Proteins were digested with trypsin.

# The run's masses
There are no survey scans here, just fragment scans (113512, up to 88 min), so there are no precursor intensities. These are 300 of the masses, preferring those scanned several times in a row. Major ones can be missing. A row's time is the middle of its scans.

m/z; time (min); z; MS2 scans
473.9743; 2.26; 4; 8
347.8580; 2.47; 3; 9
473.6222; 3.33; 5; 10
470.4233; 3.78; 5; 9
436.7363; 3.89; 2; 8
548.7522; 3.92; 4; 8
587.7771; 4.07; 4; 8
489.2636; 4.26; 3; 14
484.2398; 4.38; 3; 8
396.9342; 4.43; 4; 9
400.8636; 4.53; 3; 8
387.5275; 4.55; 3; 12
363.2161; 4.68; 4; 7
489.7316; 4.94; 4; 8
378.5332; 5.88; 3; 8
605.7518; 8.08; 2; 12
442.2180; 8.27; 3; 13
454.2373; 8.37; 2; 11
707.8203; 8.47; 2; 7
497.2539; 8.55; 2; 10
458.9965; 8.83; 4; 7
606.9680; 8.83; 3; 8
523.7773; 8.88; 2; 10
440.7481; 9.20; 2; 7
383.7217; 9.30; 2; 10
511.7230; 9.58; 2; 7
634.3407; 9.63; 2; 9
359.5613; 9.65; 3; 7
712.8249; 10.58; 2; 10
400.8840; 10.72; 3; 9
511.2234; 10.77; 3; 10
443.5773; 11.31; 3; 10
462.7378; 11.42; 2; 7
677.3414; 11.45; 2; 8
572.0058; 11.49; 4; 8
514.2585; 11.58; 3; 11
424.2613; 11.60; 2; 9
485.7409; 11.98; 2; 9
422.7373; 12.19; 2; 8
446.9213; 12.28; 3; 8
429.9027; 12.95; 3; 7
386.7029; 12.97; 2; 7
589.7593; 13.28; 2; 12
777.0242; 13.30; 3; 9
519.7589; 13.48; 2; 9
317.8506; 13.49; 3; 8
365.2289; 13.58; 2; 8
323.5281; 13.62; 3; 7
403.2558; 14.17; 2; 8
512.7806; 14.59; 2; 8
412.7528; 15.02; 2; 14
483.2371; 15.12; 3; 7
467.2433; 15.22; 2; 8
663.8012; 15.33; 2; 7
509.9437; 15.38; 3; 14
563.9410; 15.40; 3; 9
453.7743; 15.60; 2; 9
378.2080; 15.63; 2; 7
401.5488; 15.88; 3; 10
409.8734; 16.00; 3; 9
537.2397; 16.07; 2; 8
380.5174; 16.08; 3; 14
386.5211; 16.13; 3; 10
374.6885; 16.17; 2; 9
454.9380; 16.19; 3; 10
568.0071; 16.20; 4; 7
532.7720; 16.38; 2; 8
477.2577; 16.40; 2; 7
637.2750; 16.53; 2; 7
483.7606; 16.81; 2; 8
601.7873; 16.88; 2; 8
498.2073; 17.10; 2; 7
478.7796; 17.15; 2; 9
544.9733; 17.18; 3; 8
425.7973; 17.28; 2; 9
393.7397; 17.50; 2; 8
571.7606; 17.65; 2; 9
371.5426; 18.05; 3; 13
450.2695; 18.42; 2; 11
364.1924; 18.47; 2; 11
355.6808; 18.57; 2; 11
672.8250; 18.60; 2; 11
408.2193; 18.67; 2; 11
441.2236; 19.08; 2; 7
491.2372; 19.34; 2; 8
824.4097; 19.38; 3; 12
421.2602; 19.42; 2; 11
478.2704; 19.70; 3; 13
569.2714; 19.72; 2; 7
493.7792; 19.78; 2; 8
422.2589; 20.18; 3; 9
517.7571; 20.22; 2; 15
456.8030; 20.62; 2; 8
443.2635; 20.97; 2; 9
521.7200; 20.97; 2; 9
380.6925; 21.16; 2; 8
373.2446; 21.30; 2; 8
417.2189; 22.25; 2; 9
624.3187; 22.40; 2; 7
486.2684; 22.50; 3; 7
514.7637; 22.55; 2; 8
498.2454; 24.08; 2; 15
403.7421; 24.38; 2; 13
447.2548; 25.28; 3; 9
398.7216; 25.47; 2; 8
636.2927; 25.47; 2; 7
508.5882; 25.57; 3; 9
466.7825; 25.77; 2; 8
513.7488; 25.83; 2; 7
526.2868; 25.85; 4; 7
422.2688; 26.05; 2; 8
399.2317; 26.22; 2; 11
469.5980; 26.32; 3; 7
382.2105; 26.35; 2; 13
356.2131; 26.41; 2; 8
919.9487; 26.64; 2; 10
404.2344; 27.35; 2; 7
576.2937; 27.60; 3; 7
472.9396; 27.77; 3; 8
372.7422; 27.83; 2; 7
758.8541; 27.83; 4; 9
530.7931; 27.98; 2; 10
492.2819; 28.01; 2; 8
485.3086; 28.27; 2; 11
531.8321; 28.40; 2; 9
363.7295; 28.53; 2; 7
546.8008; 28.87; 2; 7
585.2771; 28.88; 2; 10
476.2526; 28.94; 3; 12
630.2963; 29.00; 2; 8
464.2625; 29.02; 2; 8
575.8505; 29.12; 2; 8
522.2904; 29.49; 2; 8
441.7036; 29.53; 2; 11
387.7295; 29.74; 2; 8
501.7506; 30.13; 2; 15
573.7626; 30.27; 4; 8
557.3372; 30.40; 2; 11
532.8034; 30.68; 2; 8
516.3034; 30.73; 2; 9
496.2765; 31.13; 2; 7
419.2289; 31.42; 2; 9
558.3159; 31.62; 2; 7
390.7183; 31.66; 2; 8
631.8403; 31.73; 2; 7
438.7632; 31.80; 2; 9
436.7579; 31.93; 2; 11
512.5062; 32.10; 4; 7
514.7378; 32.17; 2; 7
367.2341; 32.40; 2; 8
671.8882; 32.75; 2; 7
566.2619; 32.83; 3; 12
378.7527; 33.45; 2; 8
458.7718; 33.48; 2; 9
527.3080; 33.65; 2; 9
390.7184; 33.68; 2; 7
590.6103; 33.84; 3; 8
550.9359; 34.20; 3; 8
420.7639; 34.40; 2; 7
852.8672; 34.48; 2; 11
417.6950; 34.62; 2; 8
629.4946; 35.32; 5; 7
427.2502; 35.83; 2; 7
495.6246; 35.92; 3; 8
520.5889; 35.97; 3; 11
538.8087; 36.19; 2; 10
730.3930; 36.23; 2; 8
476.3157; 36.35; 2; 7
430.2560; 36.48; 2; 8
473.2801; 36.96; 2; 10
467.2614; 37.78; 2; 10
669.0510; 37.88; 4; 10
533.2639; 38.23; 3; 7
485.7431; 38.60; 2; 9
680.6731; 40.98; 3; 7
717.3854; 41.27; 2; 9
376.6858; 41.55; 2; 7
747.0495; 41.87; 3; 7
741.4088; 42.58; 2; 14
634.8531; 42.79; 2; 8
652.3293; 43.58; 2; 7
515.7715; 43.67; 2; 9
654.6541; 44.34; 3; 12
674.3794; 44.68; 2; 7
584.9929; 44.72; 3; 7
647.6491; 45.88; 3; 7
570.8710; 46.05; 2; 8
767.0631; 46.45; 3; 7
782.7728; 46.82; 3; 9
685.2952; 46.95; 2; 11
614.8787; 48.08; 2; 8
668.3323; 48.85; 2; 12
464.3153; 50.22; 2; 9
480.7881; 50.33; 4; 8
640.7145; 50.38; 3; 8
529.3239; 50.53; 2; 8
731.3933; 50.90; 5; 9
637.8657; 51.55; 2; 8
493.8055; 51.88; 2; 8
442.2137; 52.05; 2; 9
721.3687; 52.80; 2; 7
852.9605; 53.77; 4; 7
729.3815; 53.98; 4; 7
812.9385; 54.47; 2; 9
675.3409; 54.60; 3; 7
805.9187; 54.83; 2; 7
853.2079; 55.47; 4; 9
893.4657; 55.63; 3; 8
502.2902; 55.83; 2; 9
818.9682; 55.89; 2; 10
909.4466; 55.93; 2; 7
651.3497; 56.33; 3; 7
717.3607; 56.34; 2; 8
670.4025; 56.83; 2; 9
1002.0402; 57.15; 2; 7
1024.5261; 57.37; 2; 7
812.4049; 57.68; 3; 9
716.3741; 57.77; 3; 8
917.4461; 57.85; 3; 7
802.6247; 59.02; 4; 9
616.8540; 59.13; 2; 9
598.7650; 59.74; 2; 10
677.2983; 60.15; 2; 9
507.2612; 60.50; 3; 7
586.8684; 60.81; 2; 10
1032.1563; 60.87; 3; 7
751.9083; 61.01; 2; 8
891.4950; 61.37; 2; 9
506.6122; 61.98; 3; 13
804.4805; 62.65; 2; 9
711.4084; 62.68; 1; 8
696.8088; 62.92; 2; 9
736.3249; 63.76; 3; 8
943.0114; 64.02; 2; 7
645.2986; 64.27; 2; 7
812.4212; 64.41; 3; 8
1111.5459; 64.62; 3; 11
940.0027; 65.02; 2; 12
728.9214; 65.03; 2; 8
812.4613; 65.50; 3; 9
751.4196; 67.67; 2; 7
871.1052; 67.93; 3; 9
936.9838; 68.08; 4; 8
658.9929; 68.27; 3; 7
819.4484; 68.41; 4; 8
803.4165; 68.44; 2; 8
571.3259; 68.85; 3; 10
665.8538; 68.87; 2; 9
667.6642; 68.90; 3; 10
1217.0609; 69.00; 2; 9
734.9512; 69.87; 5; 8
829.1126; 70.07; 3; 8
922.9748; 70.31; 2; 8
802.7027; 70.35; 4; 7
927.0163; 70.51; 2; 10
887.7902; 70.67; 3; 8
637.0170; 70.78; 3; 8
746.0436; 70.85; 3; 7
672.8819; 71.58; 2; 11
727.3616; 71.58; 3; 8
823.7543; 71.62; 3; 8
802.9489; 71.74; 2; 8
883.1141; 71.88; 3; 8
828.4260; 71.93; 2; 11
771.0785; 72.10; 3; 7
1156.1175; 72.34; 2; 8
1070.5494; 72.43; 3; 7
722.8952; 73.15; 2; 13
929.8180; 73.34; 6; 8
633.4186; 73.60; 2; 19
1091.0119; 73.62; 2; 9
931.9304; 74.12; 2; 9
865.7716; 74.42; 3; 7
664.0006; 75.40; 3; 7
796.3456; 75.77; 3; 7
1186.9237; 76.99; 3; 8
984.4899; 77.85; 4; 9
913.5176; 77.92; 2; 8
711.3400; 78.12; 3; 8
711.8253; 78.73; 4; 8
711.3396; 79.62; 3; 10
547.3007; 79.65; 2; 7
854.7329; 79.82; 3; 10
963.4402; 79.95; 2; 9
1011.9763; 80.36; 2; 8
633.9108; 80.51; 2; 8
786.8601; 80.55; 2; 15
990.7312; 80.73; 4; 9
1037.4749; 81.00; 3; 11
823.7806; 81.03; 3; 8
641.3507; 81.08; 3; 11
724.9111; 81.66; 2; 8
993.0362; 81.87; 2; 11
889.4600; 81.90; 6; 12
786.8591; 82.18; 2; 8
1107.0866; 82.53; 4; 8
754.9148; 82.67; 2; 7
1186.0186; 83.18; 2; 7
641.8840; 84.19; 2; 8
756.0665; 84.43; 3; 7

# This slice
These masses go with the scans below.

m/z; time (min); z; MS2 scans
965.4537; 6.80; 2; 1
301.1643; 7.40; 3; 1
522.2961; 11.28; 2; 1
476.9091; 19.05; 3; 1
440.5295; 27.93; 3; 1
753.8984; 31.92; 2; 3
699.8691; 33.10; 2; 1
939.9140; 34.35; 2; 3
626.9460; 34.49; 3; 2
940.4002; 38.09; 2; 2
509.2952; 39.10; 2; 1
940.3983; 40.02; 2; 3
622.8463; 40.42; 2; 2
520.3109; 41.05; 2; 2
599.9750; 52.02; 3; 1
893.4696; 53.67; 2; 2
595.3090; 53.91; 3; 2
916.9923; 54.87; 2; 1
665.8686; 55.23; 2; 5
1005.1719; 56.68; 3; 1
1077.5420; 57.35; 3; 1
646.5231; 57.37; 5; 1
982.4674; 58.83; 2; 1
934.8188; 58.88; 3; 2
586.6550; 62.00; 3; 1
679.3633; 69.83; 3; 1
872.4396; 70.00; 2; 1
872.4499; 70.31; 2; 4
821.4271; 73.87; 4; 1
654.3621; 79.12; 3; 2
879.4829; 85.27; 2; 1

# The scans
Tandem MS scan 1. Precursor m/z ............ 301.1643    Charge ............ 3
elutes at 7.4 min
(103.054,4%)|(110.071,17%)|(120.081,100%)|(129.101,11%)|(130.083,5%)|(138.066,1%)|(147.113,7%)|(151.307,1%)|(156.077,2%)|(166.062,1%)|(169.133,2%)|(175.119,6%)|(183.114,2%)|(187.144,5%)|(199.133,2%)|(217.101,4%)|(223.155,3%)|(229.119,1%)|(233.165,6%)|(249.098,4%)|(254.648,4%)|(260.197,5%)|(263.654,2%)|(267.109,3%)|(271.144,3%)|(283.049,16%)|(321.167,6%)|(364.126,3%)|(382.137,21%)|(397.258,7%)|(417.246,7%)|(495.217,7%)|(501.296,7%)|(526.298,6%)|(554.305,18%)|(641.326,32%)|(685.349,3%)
Likeliest peptide: FIDEHLK
Conf.: 99%
Labelled peaks:
ion	m/z
imm H	110.071
imm F	120.081
y1-18	129.101
y1	147.113
y3^2	199.133
internal ID	229.119
a2	233.165
internal EH-18	249.098
y4-18^2	254.648
y2	260.197
y4^2	263.654
internal EH	267.109
y5^2	321.167
internal DEH-18	364.126
internal DEH	382.137
y3	397.258
internal IDEH	495.217
y4	526.298
y5	641.326

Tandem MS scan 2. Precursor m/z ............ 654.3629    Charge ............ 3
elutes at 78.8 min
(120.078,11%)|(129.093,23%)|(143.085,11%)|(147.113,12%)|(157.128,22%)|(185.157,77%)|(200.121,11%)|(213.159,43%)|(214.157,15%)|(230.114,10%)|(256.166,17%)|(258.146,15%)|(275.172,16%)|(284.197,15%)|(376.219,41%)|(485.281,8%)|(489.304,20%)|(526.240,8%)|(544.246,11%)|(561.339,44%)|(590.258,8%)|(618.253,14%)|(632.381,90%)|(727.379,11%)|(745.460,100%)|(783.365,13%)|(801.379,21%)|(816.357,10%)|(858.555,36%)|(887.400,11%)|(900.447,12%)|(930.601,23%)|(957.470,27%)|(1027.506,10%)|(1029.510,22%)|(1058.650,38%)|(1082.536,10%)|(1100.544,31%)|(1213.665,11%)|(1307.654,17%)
Likeliest peptide: no confident match

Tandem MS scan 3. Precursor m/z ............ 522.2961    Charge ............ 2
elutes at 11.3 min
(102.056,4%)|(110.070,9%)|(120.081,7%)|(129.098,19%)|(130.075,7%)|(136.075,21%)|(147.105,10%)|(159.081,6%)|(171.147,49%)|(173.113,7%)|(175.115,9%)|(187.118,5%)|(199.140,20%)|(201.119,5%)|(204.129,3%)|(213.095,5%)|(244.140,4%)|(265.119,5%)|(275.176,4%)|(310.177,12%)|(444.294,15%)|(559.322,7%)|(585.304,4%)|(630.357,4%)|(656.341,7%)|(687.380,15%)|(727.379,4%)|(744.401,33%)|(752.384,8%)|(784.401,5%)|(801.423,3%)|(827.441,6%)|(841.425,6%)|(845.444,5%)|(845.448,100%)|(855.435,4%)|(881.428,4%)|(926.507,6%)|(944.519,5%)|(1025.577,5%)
Likeliest peptide: VVTGGADGLVR
Conf.: 99%
Labelled peaks:
ion	m/z
y4	444.294
y5	559.322
y6	630.357
y7	687.380
y8-17	727.379
y8	744.401
y9-18	827.441
y9	845.448
y10-18	926.507
y10	944.519

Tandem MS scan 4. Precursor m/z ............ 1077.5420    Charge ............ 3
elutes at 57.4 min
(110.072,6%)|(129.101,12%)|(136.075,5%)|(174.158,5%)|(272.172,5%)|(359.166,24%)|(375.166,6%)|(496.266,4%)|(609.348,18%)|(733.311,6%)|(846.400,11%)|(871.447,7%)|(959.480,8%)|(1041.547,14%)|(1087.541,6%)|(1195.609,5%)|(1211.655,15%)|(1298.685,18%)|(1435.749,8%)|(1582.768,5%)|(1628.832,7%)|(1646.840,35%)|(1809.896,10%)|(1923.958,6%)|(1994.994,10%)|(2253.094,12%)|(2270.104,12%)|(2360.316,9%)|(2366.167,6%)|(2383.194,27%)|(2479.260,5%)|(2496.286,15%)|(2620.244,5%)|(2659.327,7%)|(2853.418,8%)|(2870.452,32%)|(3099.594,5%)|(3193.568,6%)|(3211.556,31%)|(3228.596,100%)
Likeliest peptide: KDDPNYILQFANYPNHSGLGLFDIHSPR isolated at M+2
Conf.: 99%
Labelled peaks:
ion	m/z
imm H	110.072
imm Y	136.075
y2	272.172
internal PNY	375.166
y4	496.266
y5	609.348
b6	733.311
b7	846.400
y7	871.447
b8	959.480
y9	1041.547
b9	1087.541
y11	1211.655
y12	1298.685
y13	1435.749
b13	1582.768
y15-18	1628.832
y15	1646.840
y16	1809.896
y17	1923.958
y18	1994.994
y20-17	2253.094
y20	2270.104
y21-17	2366.167
y21	2383.194
y22-17	2479.260
y22	2496.286
b23	2620.244
y23	2659.327
y25	2870.452
precursor	3228.596

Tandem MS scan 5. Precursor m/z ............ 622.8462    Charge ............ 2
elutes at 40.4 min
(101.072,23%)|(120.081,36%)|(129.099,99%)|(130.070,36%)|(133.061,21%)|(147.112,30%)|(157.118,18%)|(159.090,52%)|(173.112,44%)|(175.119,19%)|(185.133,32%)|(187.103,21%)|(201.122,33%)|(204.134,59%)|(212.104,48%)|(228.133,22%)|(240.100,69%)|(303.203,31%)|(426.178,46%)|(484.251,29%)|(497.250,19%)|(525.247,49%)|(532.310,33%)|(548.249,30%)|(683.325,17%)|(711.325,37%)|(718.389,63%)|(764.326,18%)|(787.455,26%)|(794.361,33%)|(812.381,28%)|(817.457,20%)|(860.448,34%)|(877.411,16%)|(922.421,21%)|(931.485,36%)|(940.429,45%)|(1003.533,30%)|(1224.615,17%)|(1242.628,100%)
Likeliest peptide: SLLAGLVNSENK
Conf.: 80%
Labelled peaks:
ion	m/z
y1	147.112
b2	201.122
y8	860.448
y9	931.485

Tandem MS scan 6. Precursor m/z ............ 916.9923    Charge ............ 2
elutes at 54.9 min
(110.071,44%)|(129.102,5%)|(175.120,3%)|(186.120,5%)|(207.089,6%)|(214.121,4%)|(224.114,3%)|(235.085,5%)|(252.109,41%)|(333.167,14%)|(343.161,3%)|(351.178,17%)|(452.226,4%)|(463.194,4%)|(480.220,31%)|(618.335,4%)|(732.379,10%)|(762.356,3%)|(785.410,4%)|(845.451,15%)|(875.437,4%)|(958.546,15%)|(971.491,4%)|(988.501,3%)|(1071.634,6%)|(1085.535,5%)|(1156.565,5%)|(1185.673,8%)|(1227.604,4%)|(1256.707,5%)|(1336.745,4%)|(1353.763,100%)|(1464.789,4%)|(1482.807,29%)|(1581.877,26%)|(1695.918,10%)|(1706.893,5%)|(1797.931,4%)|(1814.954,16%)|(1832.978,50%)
Likeliest peptide: HNVEPANILINWGLSR
Conf.: 99%
Labelled peaks:
ion	m/z
imm H	110.071
y1	175.120
internal NV	214.121
a2	224.114
b2-17	235.085
b2	252.109
b3-18	333.167
internal NVE	343.161
b3	351.178
a4	452.226
b4-17	463.194
b4	480.220
y5	618.335
y6	732.379
b7	762.356
b8	875.437
y8	958.546
b9-17	971.491
y9	1071.634
y10	1185.673
y11	1256.707
y12-17	1336.745
y12	1353.763
y13-18	1464.789
y13	1482.807
y14	1581.877
y15	1695.918
precursor	1832.978

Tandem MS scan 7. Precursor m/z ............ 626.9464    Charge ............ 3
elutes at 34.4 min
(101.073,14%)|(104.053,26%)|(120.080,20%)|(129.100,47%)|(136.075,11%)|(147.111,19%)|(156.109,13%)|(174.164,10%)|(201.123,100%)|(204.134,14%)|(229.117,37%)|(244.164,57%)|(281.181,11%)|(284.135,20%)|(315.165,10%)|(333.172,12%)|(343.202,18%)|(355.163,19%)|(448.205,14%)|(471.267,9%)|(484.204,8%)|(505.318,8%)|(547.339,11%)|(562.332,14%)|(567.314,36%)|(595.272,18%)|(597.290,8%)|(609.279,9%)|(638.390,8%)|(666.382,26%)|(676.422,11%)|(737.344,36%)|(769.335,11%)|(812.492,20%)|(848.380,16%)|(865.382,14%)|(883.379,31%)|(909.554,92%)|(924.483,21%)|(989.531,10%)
Likeliest peptide: APEGELGDNMQAAFDEGK
Conf.: 99%
Labelled peaks:
ion	m/z
imm M	104.053
imm F	120.080
y1	147.111
y2	204.134
y3-18	315.165
y3	333.172
b4	355.163
y4	448.205
b5	484.204
y5	595.272
b6	597.290
y7	737.344
b8	769.335
y8-17	848.380
b9-18	865.382
b9	883.379

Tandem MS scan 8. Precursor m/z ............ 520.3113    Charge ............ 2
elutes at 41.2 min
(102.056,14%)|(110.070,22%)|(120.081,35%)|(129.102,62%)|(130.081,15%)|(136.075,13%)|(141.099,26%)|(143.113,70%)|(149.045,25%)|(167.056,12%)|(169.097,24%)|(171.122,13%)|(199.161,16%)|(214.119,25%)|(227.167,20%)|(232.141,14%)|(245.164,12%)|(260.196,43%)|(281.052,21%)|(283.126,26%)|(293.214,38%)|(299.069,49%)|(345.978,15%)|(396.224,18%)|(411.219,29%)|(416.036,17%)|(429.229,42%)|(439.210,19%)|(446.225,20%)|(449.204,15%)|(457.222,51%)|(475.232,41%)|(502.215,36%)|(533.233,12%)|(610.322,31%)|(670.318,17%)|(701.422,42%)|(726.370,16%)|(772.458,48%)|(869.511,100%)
Likeliest peptide: GLPANLVDLK
Conf.: 85%
Labelled peaks:
ion	m/z
y1-18	129.102
y2	260.196
internal LPAN	396.224
internal PANLVD	610.322
y6	701.422
y7	772.458
y8	869.511

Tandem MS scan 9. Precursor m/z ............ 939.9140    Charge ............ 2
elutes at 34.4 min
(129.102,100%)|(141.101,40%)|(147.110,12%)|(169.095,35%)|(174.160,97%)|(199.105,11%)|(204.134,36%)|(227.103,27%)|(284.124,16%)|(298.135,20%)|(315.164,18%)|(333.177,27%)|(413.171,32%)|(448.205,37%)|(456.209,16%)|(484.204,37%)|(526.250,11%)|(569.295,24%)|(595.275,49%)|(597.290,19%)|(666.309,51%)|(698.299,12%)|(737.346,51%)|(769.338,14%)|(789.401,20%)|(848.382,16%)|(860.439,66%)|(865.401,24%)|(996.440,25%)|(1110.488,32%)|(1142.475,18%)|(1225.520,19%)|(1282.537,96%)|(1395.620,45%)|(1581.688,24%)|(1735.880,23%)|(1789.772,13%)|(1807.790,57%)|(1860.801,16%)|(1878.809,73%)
The same neutral mass as scan 7, in a different charge state and at about the same time. Recurring here: that scan's b6, b8, y1, y2, y3, y4, y5 and y7.
Likeliest peptide: APEGELGDNMQAAFDEGK
Conf.: 99%
Labelled peaks:
ion	m/z
y1-18	129.102
a2	141.101
y1	147.110
b2	169.095
y2	204.134
internal PE	227.103
internal PEG	284.124
b3	298.135
y3-18	315.164
y3	333.177
y4	448.205
a5	456.209
b5	484.204
internal PEGEL	526.250
a6	569.295
y5	595.275
b6	597.290
y6	666.309
y7	737.346
b8	769.338
y8-17	848.382
y8	865.401
y9	996.440
y10	1110.488
b11	1142.475
y11	1225.520
y12	1282.537
y13	1395.620
y15	1581.688
y17-18	1789.772
y17	1807.790
precursor	1878.809

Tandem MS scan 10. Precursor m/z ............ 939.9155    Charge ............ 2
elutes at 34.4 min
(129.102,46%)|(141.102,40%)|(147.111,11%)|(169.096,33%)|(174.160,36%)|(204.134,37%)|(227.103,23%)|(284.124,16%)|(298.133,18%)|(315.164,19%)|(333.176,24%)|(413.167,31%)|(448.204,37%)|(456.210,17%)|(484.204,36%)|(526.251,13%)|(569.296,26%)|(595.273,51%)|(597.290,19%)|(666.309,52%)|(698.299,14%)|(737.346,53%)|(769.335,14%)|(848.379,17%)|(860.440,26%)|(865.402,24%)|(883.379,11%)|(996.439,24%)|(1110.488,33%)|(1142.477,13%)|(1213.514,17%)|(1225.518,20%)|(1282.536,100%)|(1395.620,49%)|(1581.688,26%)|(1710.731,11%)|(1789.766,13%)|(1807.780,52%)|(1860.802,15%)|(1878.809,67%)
The same neutral mass as scan 7, at another charge and at about the same time. The peaks in common include that scan's b8, b9, y1, y2, y3, y4, y5 and y7.
Likeliest peptide: APEGELGDNMQAAFDEGK
Conf.: 99%
Labelled peaks:
ion	m/z
y1-18	129.102
a2	141.102
y1	147.111
b2	169.096
y2	204.134
internal PE	227.103
internal PEG	284.124
y3-18	315.164
y3	333.176
internal PEGE	413.167
y4	448.204
a5	456.210
b5	484.204
internal PEGEL	526.251
a6	569.296
y5	595.273
b6	597.290
y6	666.309
y7	737.346
b8	769.335
y8-17	848.379
y8	865.402
b9	883.379
y9	996.439
y10	1110.488
b11	1142.477
b12	1213.514
y11	1225.518
y12	1282.536
y13	1395.620
y15	1581.688
y16	1710.731
y17-18	1789.766
y17	1807.780
precursor	1878.809

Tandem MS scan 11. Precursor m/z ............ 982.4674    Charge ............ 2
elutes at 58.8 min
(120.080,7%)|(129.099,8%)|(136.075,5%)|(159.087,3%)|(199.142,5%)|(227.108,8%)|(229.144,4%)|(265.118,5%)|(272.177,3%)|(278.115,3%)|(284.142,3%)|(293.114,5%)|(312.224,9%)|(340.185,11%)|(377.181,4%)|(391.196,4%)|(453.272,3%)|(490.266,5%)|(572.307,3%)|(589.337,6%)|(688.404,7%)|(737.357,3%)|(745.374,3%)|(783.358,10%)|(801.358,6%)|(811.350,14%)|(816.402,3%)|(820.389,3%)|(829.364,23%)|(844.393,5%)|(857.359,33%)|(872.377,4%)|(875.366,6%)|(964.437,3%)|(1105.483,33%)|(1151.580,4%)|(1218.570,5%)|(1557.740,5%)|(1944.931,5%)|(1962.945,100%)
Likeliest peptide: EYLPELLPGMNDEDLSK isolated at M+1
Conf.: 60%
Labelled peaks:
ion	m/z
imm Y	136.075
a2	265.118
b2	293.114
b6	745.374
y10	1105.483
y11	1218.570
y14	1557.740
precursor	1962.945

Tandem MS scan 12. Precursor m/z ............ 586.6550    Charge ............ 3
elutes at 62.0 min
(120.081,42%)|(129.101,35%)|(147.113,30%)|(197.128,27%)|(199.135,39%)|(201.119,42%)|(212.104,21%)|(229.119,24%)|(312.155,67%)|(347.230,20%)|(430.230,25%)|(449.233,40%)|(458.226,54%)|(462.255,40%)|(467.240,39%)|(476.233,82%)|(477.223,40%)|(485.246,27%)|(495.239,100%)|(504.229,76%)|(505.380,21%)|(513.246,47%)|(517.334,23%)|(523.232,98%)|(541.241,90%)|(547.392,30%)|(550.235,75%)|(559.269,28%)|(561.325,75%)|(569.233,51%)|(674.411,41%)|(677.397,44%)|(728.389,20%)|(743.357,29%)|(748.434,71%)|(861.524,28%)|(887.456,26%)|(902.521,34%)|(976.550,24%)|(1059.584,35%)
Likeliest peptide: IQTAEEALDLIVDSIK
Conf.: 90%
Labelled peaks:
ion	m/z
y1-18	129.101
y1	147.113
y3	347.230
y4	462.255
y5	561.325
y6	674.411
b7	743.357
y8	902.521

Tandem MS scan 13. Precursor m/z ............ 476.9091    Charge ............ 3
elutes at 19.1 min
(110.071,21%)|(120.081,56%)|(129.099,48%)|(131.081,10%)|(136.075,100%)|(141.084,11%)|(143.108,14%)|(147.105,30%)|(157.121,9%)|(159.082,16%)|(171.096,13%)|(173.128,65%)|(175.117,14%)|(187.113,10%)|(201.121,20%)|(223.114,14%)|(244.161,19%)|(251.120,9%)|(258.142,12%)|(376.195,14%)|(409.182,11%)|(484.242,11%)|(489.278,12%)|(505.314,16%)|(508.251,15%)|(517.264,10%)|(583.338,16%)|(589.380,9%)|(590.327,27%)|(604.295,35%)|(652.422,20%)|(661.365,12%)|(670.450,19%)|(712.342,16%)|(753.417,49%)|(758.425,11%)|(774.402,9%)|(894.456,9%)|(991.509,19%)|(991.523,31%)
Likeliest peptide: EHAAVFGLSADSPK
Conf.: 99%
Labelled peaks:
ion	m/z
imm H	110.071
imm F	120.081
y2	244.161
b4	409.182
b5	508.251
y5	517.264
y6	604.295
b7	712.342
y8	774.402
b9-18	894.456

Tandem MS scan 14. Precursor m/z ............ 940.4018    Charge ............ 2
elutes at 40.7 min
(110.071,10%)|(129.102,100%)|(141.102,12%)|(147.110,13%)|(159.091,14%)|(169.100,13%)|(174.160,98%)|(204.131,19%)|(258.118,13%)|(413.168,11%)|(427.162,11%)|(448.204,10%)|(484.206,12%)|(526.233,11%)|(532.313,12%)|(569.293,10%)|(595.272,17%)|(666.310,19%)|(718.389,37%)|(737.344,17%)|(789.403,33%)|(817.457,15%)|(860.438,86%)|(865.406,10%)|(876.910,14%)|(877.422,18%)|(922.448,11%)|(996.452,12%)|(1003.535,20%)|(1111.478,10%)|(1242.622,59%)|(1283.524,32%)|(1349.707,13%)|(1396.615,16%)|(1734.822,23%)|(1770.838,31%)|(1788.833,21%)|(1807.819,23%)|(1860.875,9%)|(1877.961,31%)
Against scan 7, the neutral mass is about 0.97 Da heavier. The peaks in common include scan 7's b5, y2, y4, y5 and y7.
Likeliest peptide: APEGELGDN(deam)MQAAFDEGK
Conf.: 99%
Labelled peaks:
ion	m/z
y1-18	129.102
a2	141.102
b2	169.100
y2	204.131
internal PEGE	413.168
y4	448.204
b5	484.206
y5	595.272
y6	666.310
y7	737.344
y8	865.406
y9	996.452
y10	1111.478
y12	1283.524
y13	1396.615

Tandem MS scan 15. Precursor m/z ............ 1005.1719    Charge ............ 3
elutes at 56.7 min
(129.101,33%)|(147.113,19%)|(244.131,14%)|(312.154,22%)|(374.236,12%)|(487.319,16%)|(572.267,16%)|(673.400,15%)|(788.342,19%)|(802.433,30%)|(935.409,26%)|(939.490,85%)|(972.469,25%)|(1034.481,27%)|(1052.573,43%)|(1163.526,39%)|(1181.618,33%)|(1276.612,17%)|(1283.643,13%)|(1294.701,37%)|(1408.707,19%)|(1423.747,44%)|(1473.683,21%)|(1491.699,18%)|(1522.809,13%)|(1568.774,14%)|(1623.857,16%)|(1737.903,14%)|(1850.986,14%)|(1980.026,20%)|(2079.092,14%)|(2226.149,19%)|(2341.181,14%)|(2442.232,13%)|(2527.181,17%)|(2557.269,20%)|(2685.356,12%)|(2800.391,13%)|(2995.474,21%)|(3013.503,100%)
Likeliest peptide: VNDKDTDFVELNTVELEIHEADIAGVK
Conf.: 99%
Labelled peaks:
ion	m/z
y1-18	129.101
y1	147.113
internal DK	244.131
y4	374.236
y5	487.319
b5	572.267
b7	788.342
y8	802.433
b8	935.409
y9	939.490
b17-18^2	972.469
b9	1034.481
y10	1052.573
b10	1163.526
y11	1181.618
b11	1276.612
y12	1294.701
y13	1423.747
b13-18	1473.683
b13	1491.699
y14	1522.809
y15	1623.857
y16	1737.903
y17	1850.986
y18	1980.026
y19	2079.092
y20	2226.149
y21	2341.181
y22	2442.232
b22	2527.181
y23	2557.269
y24	2685.356
y25	2800.391
precursor	3013.503

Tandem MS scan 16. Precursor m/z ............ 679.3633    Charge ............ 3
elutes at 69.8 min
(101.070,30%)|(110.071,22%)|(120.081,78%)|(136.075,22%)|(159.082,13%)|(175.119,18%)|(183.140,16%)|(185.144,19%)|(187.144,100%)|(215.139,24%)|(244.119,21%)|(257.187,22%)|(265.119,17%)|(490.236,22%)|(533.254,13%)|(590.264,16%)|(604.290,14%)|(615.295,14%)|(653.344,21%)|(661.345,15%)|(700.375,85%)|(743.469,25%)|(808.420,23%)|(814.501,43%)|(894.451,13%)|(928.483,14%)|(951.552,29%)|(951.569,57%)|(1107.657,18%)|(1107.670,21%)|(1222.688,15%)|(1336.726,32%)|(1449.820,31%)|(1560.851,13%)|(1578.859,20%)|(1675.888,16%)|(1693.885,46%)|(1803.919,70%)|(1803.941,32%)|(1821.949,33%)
Likeliest peptide: TLQDELNDGVHALQLITR
Conf.: 99%
Labelled peaks:
ion	m/z
imm Q	101.070
imm H	110.071
y1	175.119
a2	187.144
b2	215.139
y6	743.469
y7	814.501
y8	951.569
y10	1107.657
y11	1222.688
y12	1336.726
y13	1449.820
y14-18	1560.851
y14	1578.859
y15-18	1675.888
y15	1693.885
y16-18	1803.941
y16	1821.949

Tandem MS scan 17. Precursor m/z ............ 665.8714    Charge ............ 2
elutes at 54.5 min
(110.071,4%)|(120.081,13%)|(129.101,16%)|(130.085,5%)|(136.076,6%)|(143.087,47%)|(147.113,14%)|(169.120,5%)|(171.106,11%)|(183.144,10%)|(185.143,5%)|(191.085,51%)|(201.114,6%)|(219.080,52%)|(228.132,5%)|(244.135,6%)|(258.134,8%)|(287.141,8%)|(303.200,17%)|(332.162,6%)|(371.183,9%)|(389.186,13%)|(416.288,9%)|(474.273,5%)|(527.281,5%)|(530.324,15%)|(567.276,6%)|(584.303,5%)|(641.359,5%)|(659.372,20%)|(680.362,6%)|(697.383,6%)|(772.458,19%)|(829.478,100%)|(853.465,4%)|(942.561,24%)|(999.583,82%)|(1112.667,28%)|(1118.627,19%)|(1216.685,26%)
Likeliest peptide: SMLGLGLENIGVK
Conf.: 99%
Labelled peaks:
ion	m/z
y1-18	129.101
y1-17	130.085
y1	147.113
a2	191.085
b2	219.080
internal NI	228.132
y3	303.200
b3	332.162
b4	389.186
y4	416.288
y6-18	641.359
y6	659.372
y7	772.458
y8	829.478
y9	942.561
y10	999.583
y11	1112.667

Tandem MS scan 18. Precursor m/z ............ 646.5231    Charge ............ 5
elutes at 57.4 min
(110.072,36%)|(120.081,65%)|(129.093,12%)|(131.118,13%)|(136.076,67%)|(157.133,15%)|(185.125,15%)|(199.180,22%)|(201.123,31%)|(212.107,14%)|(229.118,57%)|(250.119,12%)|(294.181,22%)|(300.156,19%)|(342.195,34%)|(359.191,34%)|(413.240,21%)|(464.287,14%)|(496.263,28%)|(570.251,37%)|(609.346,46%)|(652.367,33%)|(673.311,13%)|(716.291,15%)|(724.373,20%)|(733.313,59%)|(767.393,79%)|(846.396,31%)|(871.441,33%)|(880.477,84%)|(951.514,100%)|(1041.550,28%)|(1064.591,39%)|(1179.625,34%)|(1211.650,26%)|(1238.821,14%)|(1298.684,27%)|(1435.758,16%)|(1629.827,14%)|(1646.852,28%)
Likeliest peptide: KDDPNYILQFANYPNHSGLGLFDIHSPR
Conf.: 90%
Labelled peaks:
ion	m/z
imm H	110.072
imm F	120.081
imm Y	136.076
y4	496.263
b5	570.251
y5	609.346
b17^3	673.311
b6-17	716.291
y6	724.373
b6	733.313
b7	846.396
y7	871.441
y9	1041.550
y11	1211.650
y12	1298.684
y15-17	1629.827
y15	1646.852
Probable second peptide in the scan: IDIAIDSTGIFK, charge 2, m/z 646.86; its peaks: b2 229.118, y2 294.181, b4 413.240, y4 464.287, y6 652.367, y7 767.393, y8 880.477, y9 951.514, y10 1064.591, y11 1179.625

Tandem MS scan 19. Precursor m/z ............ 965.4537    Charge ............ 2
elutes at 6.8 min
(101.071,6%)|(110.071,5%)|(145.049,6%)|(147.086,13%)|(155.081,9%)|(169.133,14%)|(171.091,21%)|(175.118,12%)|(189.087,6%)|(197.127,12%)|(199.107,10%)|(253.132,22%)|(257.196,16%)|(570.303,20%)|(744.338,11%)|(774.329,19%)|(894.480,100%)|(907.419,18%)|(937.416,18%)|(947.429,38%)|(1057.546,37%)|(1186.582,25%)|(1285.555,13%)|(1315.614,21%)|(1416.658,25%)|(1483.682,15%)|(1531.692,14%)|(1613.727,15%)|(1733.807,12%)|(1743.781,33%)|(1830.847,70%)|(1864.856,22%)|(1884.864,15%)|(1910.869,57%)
Likeliest peptide: VPTTDTEEYPVQHGSAAK
Conf.: 90%
Labelled peaks:
ion	m/z
imm Q	101.071
imm H	110.071
a2	169.133
b2	197.127
internal PT	199.107
y6	570.303
b7	744.338
y9	894.480
y17-17^2	907.419
y10	1057.546
y11	1186.582
y12	1315.614
y13	1416.658
y14	1531.692
y16	1733.807
y17	1830.847

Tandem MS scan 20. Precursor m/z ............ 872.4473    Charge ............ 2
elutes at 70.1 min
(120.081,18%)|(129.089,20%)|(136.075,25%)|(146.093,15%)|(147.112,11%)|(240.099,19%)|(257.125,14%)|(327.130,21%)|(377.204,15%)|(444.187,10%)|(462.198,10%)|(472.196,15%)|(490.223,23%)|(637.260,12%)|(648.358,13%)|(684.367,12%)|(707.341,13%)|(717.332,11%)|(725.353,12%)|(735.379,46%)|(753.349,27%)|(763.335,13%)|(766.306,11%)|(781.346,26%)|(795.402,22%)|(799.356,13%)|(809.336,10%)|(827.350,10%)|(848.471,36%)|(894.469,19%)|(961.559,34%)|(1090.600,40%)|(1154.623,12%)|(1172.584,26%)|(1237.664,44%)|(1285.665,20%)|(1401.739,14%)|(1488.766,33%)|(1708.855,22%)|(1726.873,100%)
Likeliest peptide: QQSYFELLSSALTEK
Conf.: 99%
Labelled peaks:
ion	m/z
imm F	120.081
imm Y	136.075
y1	147.112
b2-17	240.099
b2	257.125
b3-17	327.130
y3	377.204
b5-17	637.260
y6	648.358
y7	735.379
b6-17	766.306
y8	848.471
y9	961.559
y10	1090.600
y11	1237.664

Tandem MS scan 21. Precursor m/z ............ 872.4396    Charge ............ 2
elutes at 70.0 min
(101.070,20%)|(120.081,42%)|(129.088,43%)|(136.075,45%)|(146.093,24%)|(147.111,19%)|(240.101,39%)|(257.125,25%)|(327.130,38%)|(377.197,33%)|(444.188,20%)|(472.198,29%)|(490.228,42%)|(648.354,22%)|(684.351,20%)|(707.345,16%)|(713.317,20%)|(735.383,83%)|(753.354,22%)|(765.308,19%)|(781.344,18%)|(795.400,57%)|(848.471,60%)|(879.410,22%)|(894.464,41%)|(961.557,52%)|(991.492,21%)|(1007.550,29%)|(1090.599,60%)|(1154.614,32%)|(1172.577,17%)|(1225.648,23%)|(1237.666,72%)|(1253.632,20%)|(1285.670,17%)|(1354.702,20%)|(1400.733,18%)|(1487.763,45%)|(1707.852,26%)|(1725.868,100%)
The same precursor as scan 20 and at about the same time. Recurring here: scan 20's y1, y3, y6, y7, y8, y9, y10 and y11.
Likeliest peptide: QQSYFELLSSALTEK
Conf.: 99%
Labelled peaks:
ion	m/z
a1	101.070
imm F	120.081
imm Y	136.075
y1	147.111
b2-17	240.101
b2	257.125
b3-17	327.130
y3	377.197
y6	648.354
y7	735.383
y8	848.471
y9	961.557
b8-18	991.492
y10	1090.599
y11	1237.666
y12	1400.733
y13	1487.763

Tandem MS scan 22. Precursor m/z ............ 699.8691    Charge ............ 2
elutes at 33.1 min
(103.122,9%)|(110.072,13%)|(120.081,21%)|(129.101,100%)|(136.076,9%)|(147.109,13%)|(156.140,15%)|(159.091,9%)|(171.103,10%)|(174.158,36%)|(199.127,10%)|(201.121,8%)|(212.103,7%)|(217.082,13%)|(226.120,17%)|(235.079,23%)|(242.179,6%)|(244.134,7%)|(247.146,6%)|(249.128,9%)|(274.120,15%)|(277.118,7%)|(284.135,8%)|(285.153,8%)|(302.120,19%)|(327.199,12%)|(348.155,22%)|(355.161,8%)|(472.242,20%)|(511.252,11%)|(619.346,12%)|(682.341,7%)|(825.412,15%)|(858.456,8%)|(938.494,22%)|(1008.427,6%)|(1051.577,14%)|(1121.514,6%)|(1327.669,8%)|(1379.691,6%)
Likeliest peptide: M(ox)SLIINTVYSNK
Conf.: 90%
Labelled peaks:
ion	m/z
y1-18	129.101
imm Y	136.076
b2	235.079
b3	348.155
y4	511.252
y7	825.412
y8	938.494
y9	1051.577

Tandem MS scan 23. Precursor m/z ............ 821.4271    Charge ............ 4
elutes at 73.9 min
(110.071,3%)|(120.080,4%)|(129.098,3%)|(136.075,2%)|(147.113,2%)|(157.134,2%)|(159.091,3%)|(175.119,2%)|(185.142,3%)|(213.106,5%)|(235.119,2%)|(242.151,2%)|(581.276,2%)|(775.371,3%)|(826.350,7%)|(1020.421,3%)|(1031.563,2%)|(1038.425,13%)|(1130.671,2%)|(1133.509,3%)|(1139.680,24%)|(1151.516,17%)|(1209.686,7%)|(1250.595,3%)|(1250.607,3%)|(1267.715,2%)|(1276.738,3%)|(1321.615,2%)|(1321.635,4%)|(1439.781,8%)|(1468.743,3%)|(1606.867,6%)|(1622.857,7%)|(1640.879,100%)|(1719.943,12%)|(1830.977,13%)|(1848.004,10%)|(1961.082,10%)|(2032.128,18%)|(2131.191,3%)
Likeliest peptide: HPWEEFPDLVAIQLNDTHPTLAIVELQR isolated at M+1
Conf.: 90%
Labelled peaks:
ion	m/z
imm H	110.071
imm F	120.080
imm W	159.091
y1	175.119
b2	235.119
internal IQ	242.151
b6	826.350
b8-18	1020.421
b8	1038.425
b9-18	1133.509
y10	1139.680
b9	1151.516
b10	1250.595
y11	1276.738
b11	1321.615
y14	1606.867
y15	1719.943
y16-17	1830.977
y16	1848.004
y17	1961.082
y18	2032.128
y19	2131.191

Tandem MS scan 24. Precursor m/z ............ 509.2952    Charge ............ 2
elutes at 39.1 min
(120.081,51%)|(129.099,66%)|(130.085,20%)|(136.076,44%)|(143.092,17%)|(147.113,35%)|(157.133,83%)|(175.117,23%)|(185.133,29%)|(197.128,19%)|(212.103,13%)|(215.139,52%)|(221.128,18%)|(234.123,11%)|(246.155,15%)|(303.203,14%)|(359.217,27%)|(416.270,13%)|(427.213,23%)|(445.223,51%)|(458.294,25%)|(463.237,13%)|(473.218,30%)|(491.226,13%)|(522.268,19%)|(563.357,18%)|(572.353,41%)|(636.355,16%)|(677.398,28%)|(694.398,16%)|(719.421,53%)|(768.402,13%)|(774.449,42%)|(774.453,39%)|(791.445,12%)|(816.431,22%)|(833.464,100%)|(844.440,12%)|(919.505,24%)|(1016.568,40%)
Likeliest peptide: ALNFNVIAR
Conf.: 90%
Labelled peaks:
ion	m/z
imm F	120.081
a2	157.133
y1	175.117
y2	246.155
y5	572.353
y6	719.421
y7-17	816.431
y7	833.464

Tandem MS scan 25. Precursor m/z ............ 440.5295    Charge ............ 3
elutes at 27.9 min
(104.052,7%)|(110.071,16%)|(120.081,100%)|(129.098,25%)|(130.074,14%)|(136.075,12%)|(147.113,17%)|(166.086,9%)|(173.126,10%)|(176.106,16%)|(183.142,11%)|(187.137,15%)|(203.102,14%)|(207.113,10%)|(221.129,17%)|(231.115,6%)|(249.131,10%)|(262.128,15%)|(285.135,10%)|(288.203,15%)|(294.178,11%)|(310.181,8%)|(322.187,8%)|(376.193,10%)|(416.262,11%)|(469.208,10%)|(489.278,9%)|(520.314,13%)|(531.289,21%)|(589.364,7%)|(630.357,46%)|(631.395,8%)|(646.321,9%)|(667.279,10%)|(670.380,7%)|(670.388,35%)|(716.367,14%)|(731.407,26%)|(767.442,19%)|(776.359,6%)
Likeliest peptide: unassigned

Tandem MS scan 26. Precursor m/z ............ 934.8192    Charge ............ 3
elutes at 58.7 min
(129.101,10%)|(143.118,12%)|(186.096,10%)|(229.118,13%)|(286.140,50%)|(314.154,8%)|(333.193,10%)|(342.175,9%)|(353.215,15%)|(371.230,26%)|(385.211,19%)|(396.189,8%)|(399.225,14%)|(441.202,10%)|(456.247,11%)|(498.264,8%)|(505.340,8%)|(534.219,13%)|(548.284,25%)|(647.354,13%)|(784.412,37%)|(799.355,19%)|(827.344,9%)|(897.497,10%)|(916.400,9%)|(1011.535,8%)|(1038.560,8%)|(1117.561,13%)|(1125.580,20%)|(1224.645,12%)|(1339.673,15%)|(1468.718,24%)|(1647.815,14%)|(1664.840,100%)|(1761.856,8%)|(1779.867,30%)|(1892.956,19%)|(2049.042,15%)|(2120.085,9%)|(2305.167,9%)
Likeliest peptide: LDGIVANAGVLDPVEDVNNIHVSQWK
Conf.: 99%
Labelled peaks:
ion	m/z
b2	229.118
b3	286.140
y2	333.193
internal NNI	342.175
a4	371.230
internal DGIV	385.211
b4	399.225
internal DPVE	441.202
y4	548.284
y5	647.354
y6	784.412
y7	897.497
y8	1011.535
y20^2	1117.561
y9	1125.580
y10	1224.645
y11	1339.673
y12	1468.718
y14-17	1647.815
y14	1664.840
y15-18	1761.856
y15	1779.867
y16	1892.956
y18	2049.042
y19	2120.085
y21	2305.167

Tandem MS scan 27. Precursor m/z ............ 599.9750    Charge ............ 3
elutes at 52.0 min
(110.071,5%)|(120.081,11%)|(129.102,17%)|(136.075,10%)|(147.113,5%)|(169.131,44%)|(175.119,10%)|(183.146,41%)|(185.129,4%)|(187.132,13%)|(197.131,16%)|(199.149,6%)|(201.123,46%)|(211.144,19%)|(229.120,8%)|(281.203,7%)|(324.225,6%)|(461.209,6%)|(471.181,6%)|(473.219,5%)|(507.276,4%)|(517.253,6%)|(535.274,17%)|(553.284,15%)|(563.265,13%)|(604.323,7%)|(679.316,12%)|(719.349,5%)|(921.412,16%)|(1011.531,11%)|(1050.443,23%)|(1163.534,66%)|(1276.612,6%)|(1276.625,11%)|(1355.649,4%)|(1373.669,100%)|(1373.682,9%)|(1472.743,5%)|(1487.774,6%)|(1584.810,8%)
Likeliest peptide: DLPVPILESDDKWDR
Conf.: 99%
Labelled peaks:
ion	m/z
y1	175.119
internal PV	197.131
a2	201.123
internal LP	211.144
b2	229.120
y7^2	461.209
y4	604.323
y5	719.349
y7	921.412
y8	1050.443
y9	1163.534
y10	1276.612
y11-18	1355.649
y11	1373.669
y12	1472.743

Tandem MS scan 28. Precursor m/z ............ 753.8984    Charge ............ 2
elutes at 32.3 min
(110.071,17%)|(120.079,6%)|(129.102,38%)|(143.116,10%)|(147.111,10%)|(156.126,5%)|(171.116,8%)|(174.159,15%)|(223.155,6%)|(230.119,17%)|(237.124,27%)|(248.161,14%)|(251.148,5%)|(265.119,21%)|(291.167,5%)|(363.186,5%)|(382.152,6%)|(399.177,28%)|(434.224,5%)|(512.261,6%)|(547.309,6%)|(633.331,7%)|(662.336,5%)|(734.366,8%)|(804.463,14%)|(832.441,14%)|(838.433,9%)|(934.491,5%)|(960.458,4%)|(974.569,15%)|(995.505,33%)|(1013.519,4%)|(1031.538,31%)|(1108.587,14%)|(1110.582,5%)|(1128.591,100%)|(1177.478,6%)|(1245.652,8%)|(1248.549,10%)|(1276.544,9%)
Likeliest peptide: no confident match

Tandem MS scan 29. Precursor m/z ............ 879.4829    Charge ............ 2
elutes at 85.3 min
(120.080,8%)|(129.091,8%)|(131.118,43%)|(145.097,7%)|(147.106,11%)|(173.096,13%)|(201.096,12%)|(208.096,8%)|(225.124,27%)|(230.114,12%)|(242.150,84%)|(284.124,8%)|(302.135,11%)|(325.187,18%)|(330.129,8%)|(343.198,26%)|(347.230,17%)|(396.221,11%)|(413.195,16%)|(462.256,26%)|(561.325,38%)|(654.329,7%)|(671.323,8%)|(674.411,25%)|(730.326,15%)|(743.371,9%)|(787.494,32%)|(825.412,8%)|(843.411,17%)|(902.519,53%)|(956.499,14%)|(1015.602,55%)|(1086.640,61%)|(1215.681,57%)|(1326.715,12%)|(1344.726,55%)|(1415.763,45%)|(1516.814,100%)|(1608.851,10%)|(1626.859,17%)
Same neutral mass as scan 12, at another charge, but 23 min later. The peaks in common include scan 12's y3, y4, y5, y6 and y8.
Likeliest peptide: IQTAEEALDLIVDSIK
Conf.: 99%
Labelled peaks:
ion	m/z
b2-17	225.124
internal QT	230.114
b2	242.150
internal TAE-18	284.124
internal TAE	302.135
b3-18	325.187
internal AEE	330.129
b3	343.198
y3	347.230
b4-18	396.221
y4	462.256
y5	561.325
y6	674.411
y7	787.494
y8	902.519
y9	1015.602
y10	1086.640
y11	1215.681
y12-18	1326.715
y12	1344.726
y13	1415.763
y14	1516.814
y15-18	1626.859

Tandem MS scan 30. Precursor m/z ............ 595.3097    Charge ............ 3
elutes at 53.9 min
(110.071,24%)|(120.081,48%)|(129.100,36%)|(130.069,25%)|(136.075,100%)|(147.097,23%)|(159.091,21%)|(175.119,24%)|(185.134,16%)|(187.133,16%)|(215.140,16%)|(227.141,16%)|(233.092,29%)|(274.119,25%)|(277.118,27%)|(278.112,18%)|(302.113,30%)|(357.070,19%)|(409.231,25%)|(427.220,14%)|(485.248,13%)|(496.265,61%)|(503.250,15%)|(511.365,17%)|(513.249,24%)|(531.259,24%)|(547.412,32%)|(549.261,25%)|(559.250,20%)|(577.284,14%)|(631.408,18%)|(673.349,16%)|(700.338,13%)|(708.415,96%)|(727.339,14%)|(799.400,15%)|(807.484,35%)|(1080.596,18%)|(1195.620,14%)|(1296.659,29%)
Likeliest peptide: YNPLTDSWVLVSPHR
Conf.: 99%
Labelled peaks:
ion	m/z
imm H	110.071
imm Y	136.075
imm W	159.091
y1	175.119
internal LT	215.140
internal SW	274.119
b2	278.112
y3	409.231
internal PLTD	427.220
y4	496.265
y6	708.415
y7	807.484
y9	1080.596
y10	1195.620
y11	1296.659

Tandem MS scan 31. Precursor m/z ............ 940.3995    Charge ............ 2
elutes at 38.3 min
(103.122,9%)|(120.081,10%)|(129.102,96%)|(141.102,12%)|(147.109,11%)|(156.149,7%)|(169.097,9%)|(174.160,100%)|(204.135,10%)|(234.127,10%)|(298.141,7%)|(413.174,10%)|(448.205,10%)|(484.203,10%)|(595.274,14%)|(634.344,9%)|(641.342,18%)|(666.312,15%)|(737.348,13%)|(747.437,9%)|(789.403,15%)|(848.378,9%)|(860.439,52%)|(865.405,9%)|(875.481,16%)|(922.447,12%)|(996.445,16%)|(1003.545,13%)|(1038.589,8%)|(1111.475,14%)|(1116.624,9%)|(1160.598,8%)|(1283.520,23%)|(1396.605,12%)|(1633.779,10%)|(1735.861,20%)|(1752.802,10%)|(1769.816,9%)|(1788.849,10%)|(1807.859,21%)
The same precursor as scan 14, but 2 min earlier. The peaks in common include that scan's y5, y6, y7, y8, y9, y10, y12 and y13.
Likeliest peptide: APEGELGDN(deam)MQAAFDEGK
Conf.: 99%
Labelled peaks:
ion	m/z
imm F	120.081
y1-18	129.102
a2	141.102
b2	169.097
y2	204.135
b3	298.141
y4	448.205
b5	484.203
y5	595.274
y6	666.312
y7	737.348
y8-17	848.378
y8	865.405
y9	996.445
y10	1111.475
y12	1283.520
y13	1396.605

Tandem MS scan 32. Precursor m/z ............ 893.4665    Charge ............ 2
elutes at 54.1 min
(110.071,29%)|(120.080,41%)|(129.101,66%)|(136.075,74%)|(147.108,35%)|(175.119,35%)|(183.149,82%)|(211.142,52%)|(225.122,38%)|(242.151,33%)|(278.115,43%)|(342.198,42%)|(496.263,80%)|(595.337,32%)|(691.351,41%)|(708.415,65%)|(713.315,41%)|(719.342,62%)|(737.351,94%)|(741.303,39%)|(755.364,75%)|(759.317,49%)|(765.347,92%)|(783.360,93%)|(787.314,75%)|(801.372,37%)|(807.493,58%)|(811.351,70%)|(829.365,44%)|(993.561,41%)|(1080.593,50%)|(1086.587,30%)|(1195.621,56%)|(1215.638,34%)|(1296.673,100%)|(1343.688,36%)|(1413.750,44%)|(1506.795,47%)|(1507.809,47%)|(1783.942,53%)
Likeliest peptide: YNPLTDSWVLVSPHR isolated at M+2
Conf.: 99%
Labelled peaks:
ion	m/z
imm H	110.071
imm Y	136.075
y1	175.119
b2	278.115
y4	496.263
y5	595.337
y6	708.415
y7	807.493
y8	993.561
y9	1080.593
y10	1195.621
y11	1296.673
y13	1506.795
y13 M+1	1507.809

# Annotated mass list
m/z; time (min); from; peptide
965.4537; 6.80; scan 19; VPTTDTEEYPVQHGSAAK
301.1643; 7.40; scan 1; FIDEHLK
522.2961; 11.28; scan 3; VVTGGADGLVR
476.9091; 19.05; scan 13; EHAAVFGLSADSPK
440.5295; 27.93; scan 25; unlabelled
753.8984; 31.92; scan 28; unlabelled
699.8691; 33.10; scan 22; M(ox)SLIINTVYSNK
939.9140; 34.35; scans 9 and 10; APEGELGDNMQAAFDEGK
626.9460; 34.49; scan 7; APEGELGDNMQAAFDEGK
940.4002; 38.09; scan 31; APEGELGDN(deam)MQAAFDEGK
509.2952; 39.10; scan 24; ALNFNVIAR
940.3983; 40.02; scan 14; APEGELGDN(deam)MQAAFDEGK
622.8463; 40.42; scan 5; SLLAGLVNSENK (uncertain)
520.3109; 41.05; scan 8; GLPANLVDLK
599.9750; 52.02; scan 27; DLPVPILESDDKWDR
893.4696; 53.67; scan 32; YNPLTDSWVLVSPHR isolated at M+2
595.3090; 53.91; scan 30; YNPLTDSWVLVSPHR
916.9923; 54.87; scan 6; HNVEPANILINWGLSR
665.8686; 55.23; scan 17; SMLGLGLENIGVK
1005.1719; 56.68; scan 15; VNDKDTDFVELNTVELEIHEADIAGVK
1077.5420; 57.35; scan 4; KDDPNYILQFANYPNHSGLGLFDIHSPR isolated at M+2
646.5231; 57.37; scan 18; KDDPNYILQFANYPNHSGLGLFDIHSPR
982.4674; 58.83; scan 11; EYLPELLPGMNDEDLSK isolated at M+1 (uncertain)
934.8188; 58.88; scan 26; LDGIVANAGVLDPVEDVNNIHVSQWK
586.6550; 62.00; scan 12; IQTAEEALDLIVDSIK
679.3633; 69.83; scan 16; TLQDELNDGVHALQLITR
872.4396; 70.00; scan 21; QQSYFELLSSALTEK
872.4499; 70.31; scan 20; QQSYFELLSSALTEK
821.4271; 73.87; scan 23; HPWEEFPDLVAIQLNDTHPTLAIVELQR isolated at M+1
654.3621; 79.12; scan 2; unlabelled
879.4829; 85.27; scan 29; IQTAEEALDLIVDSIK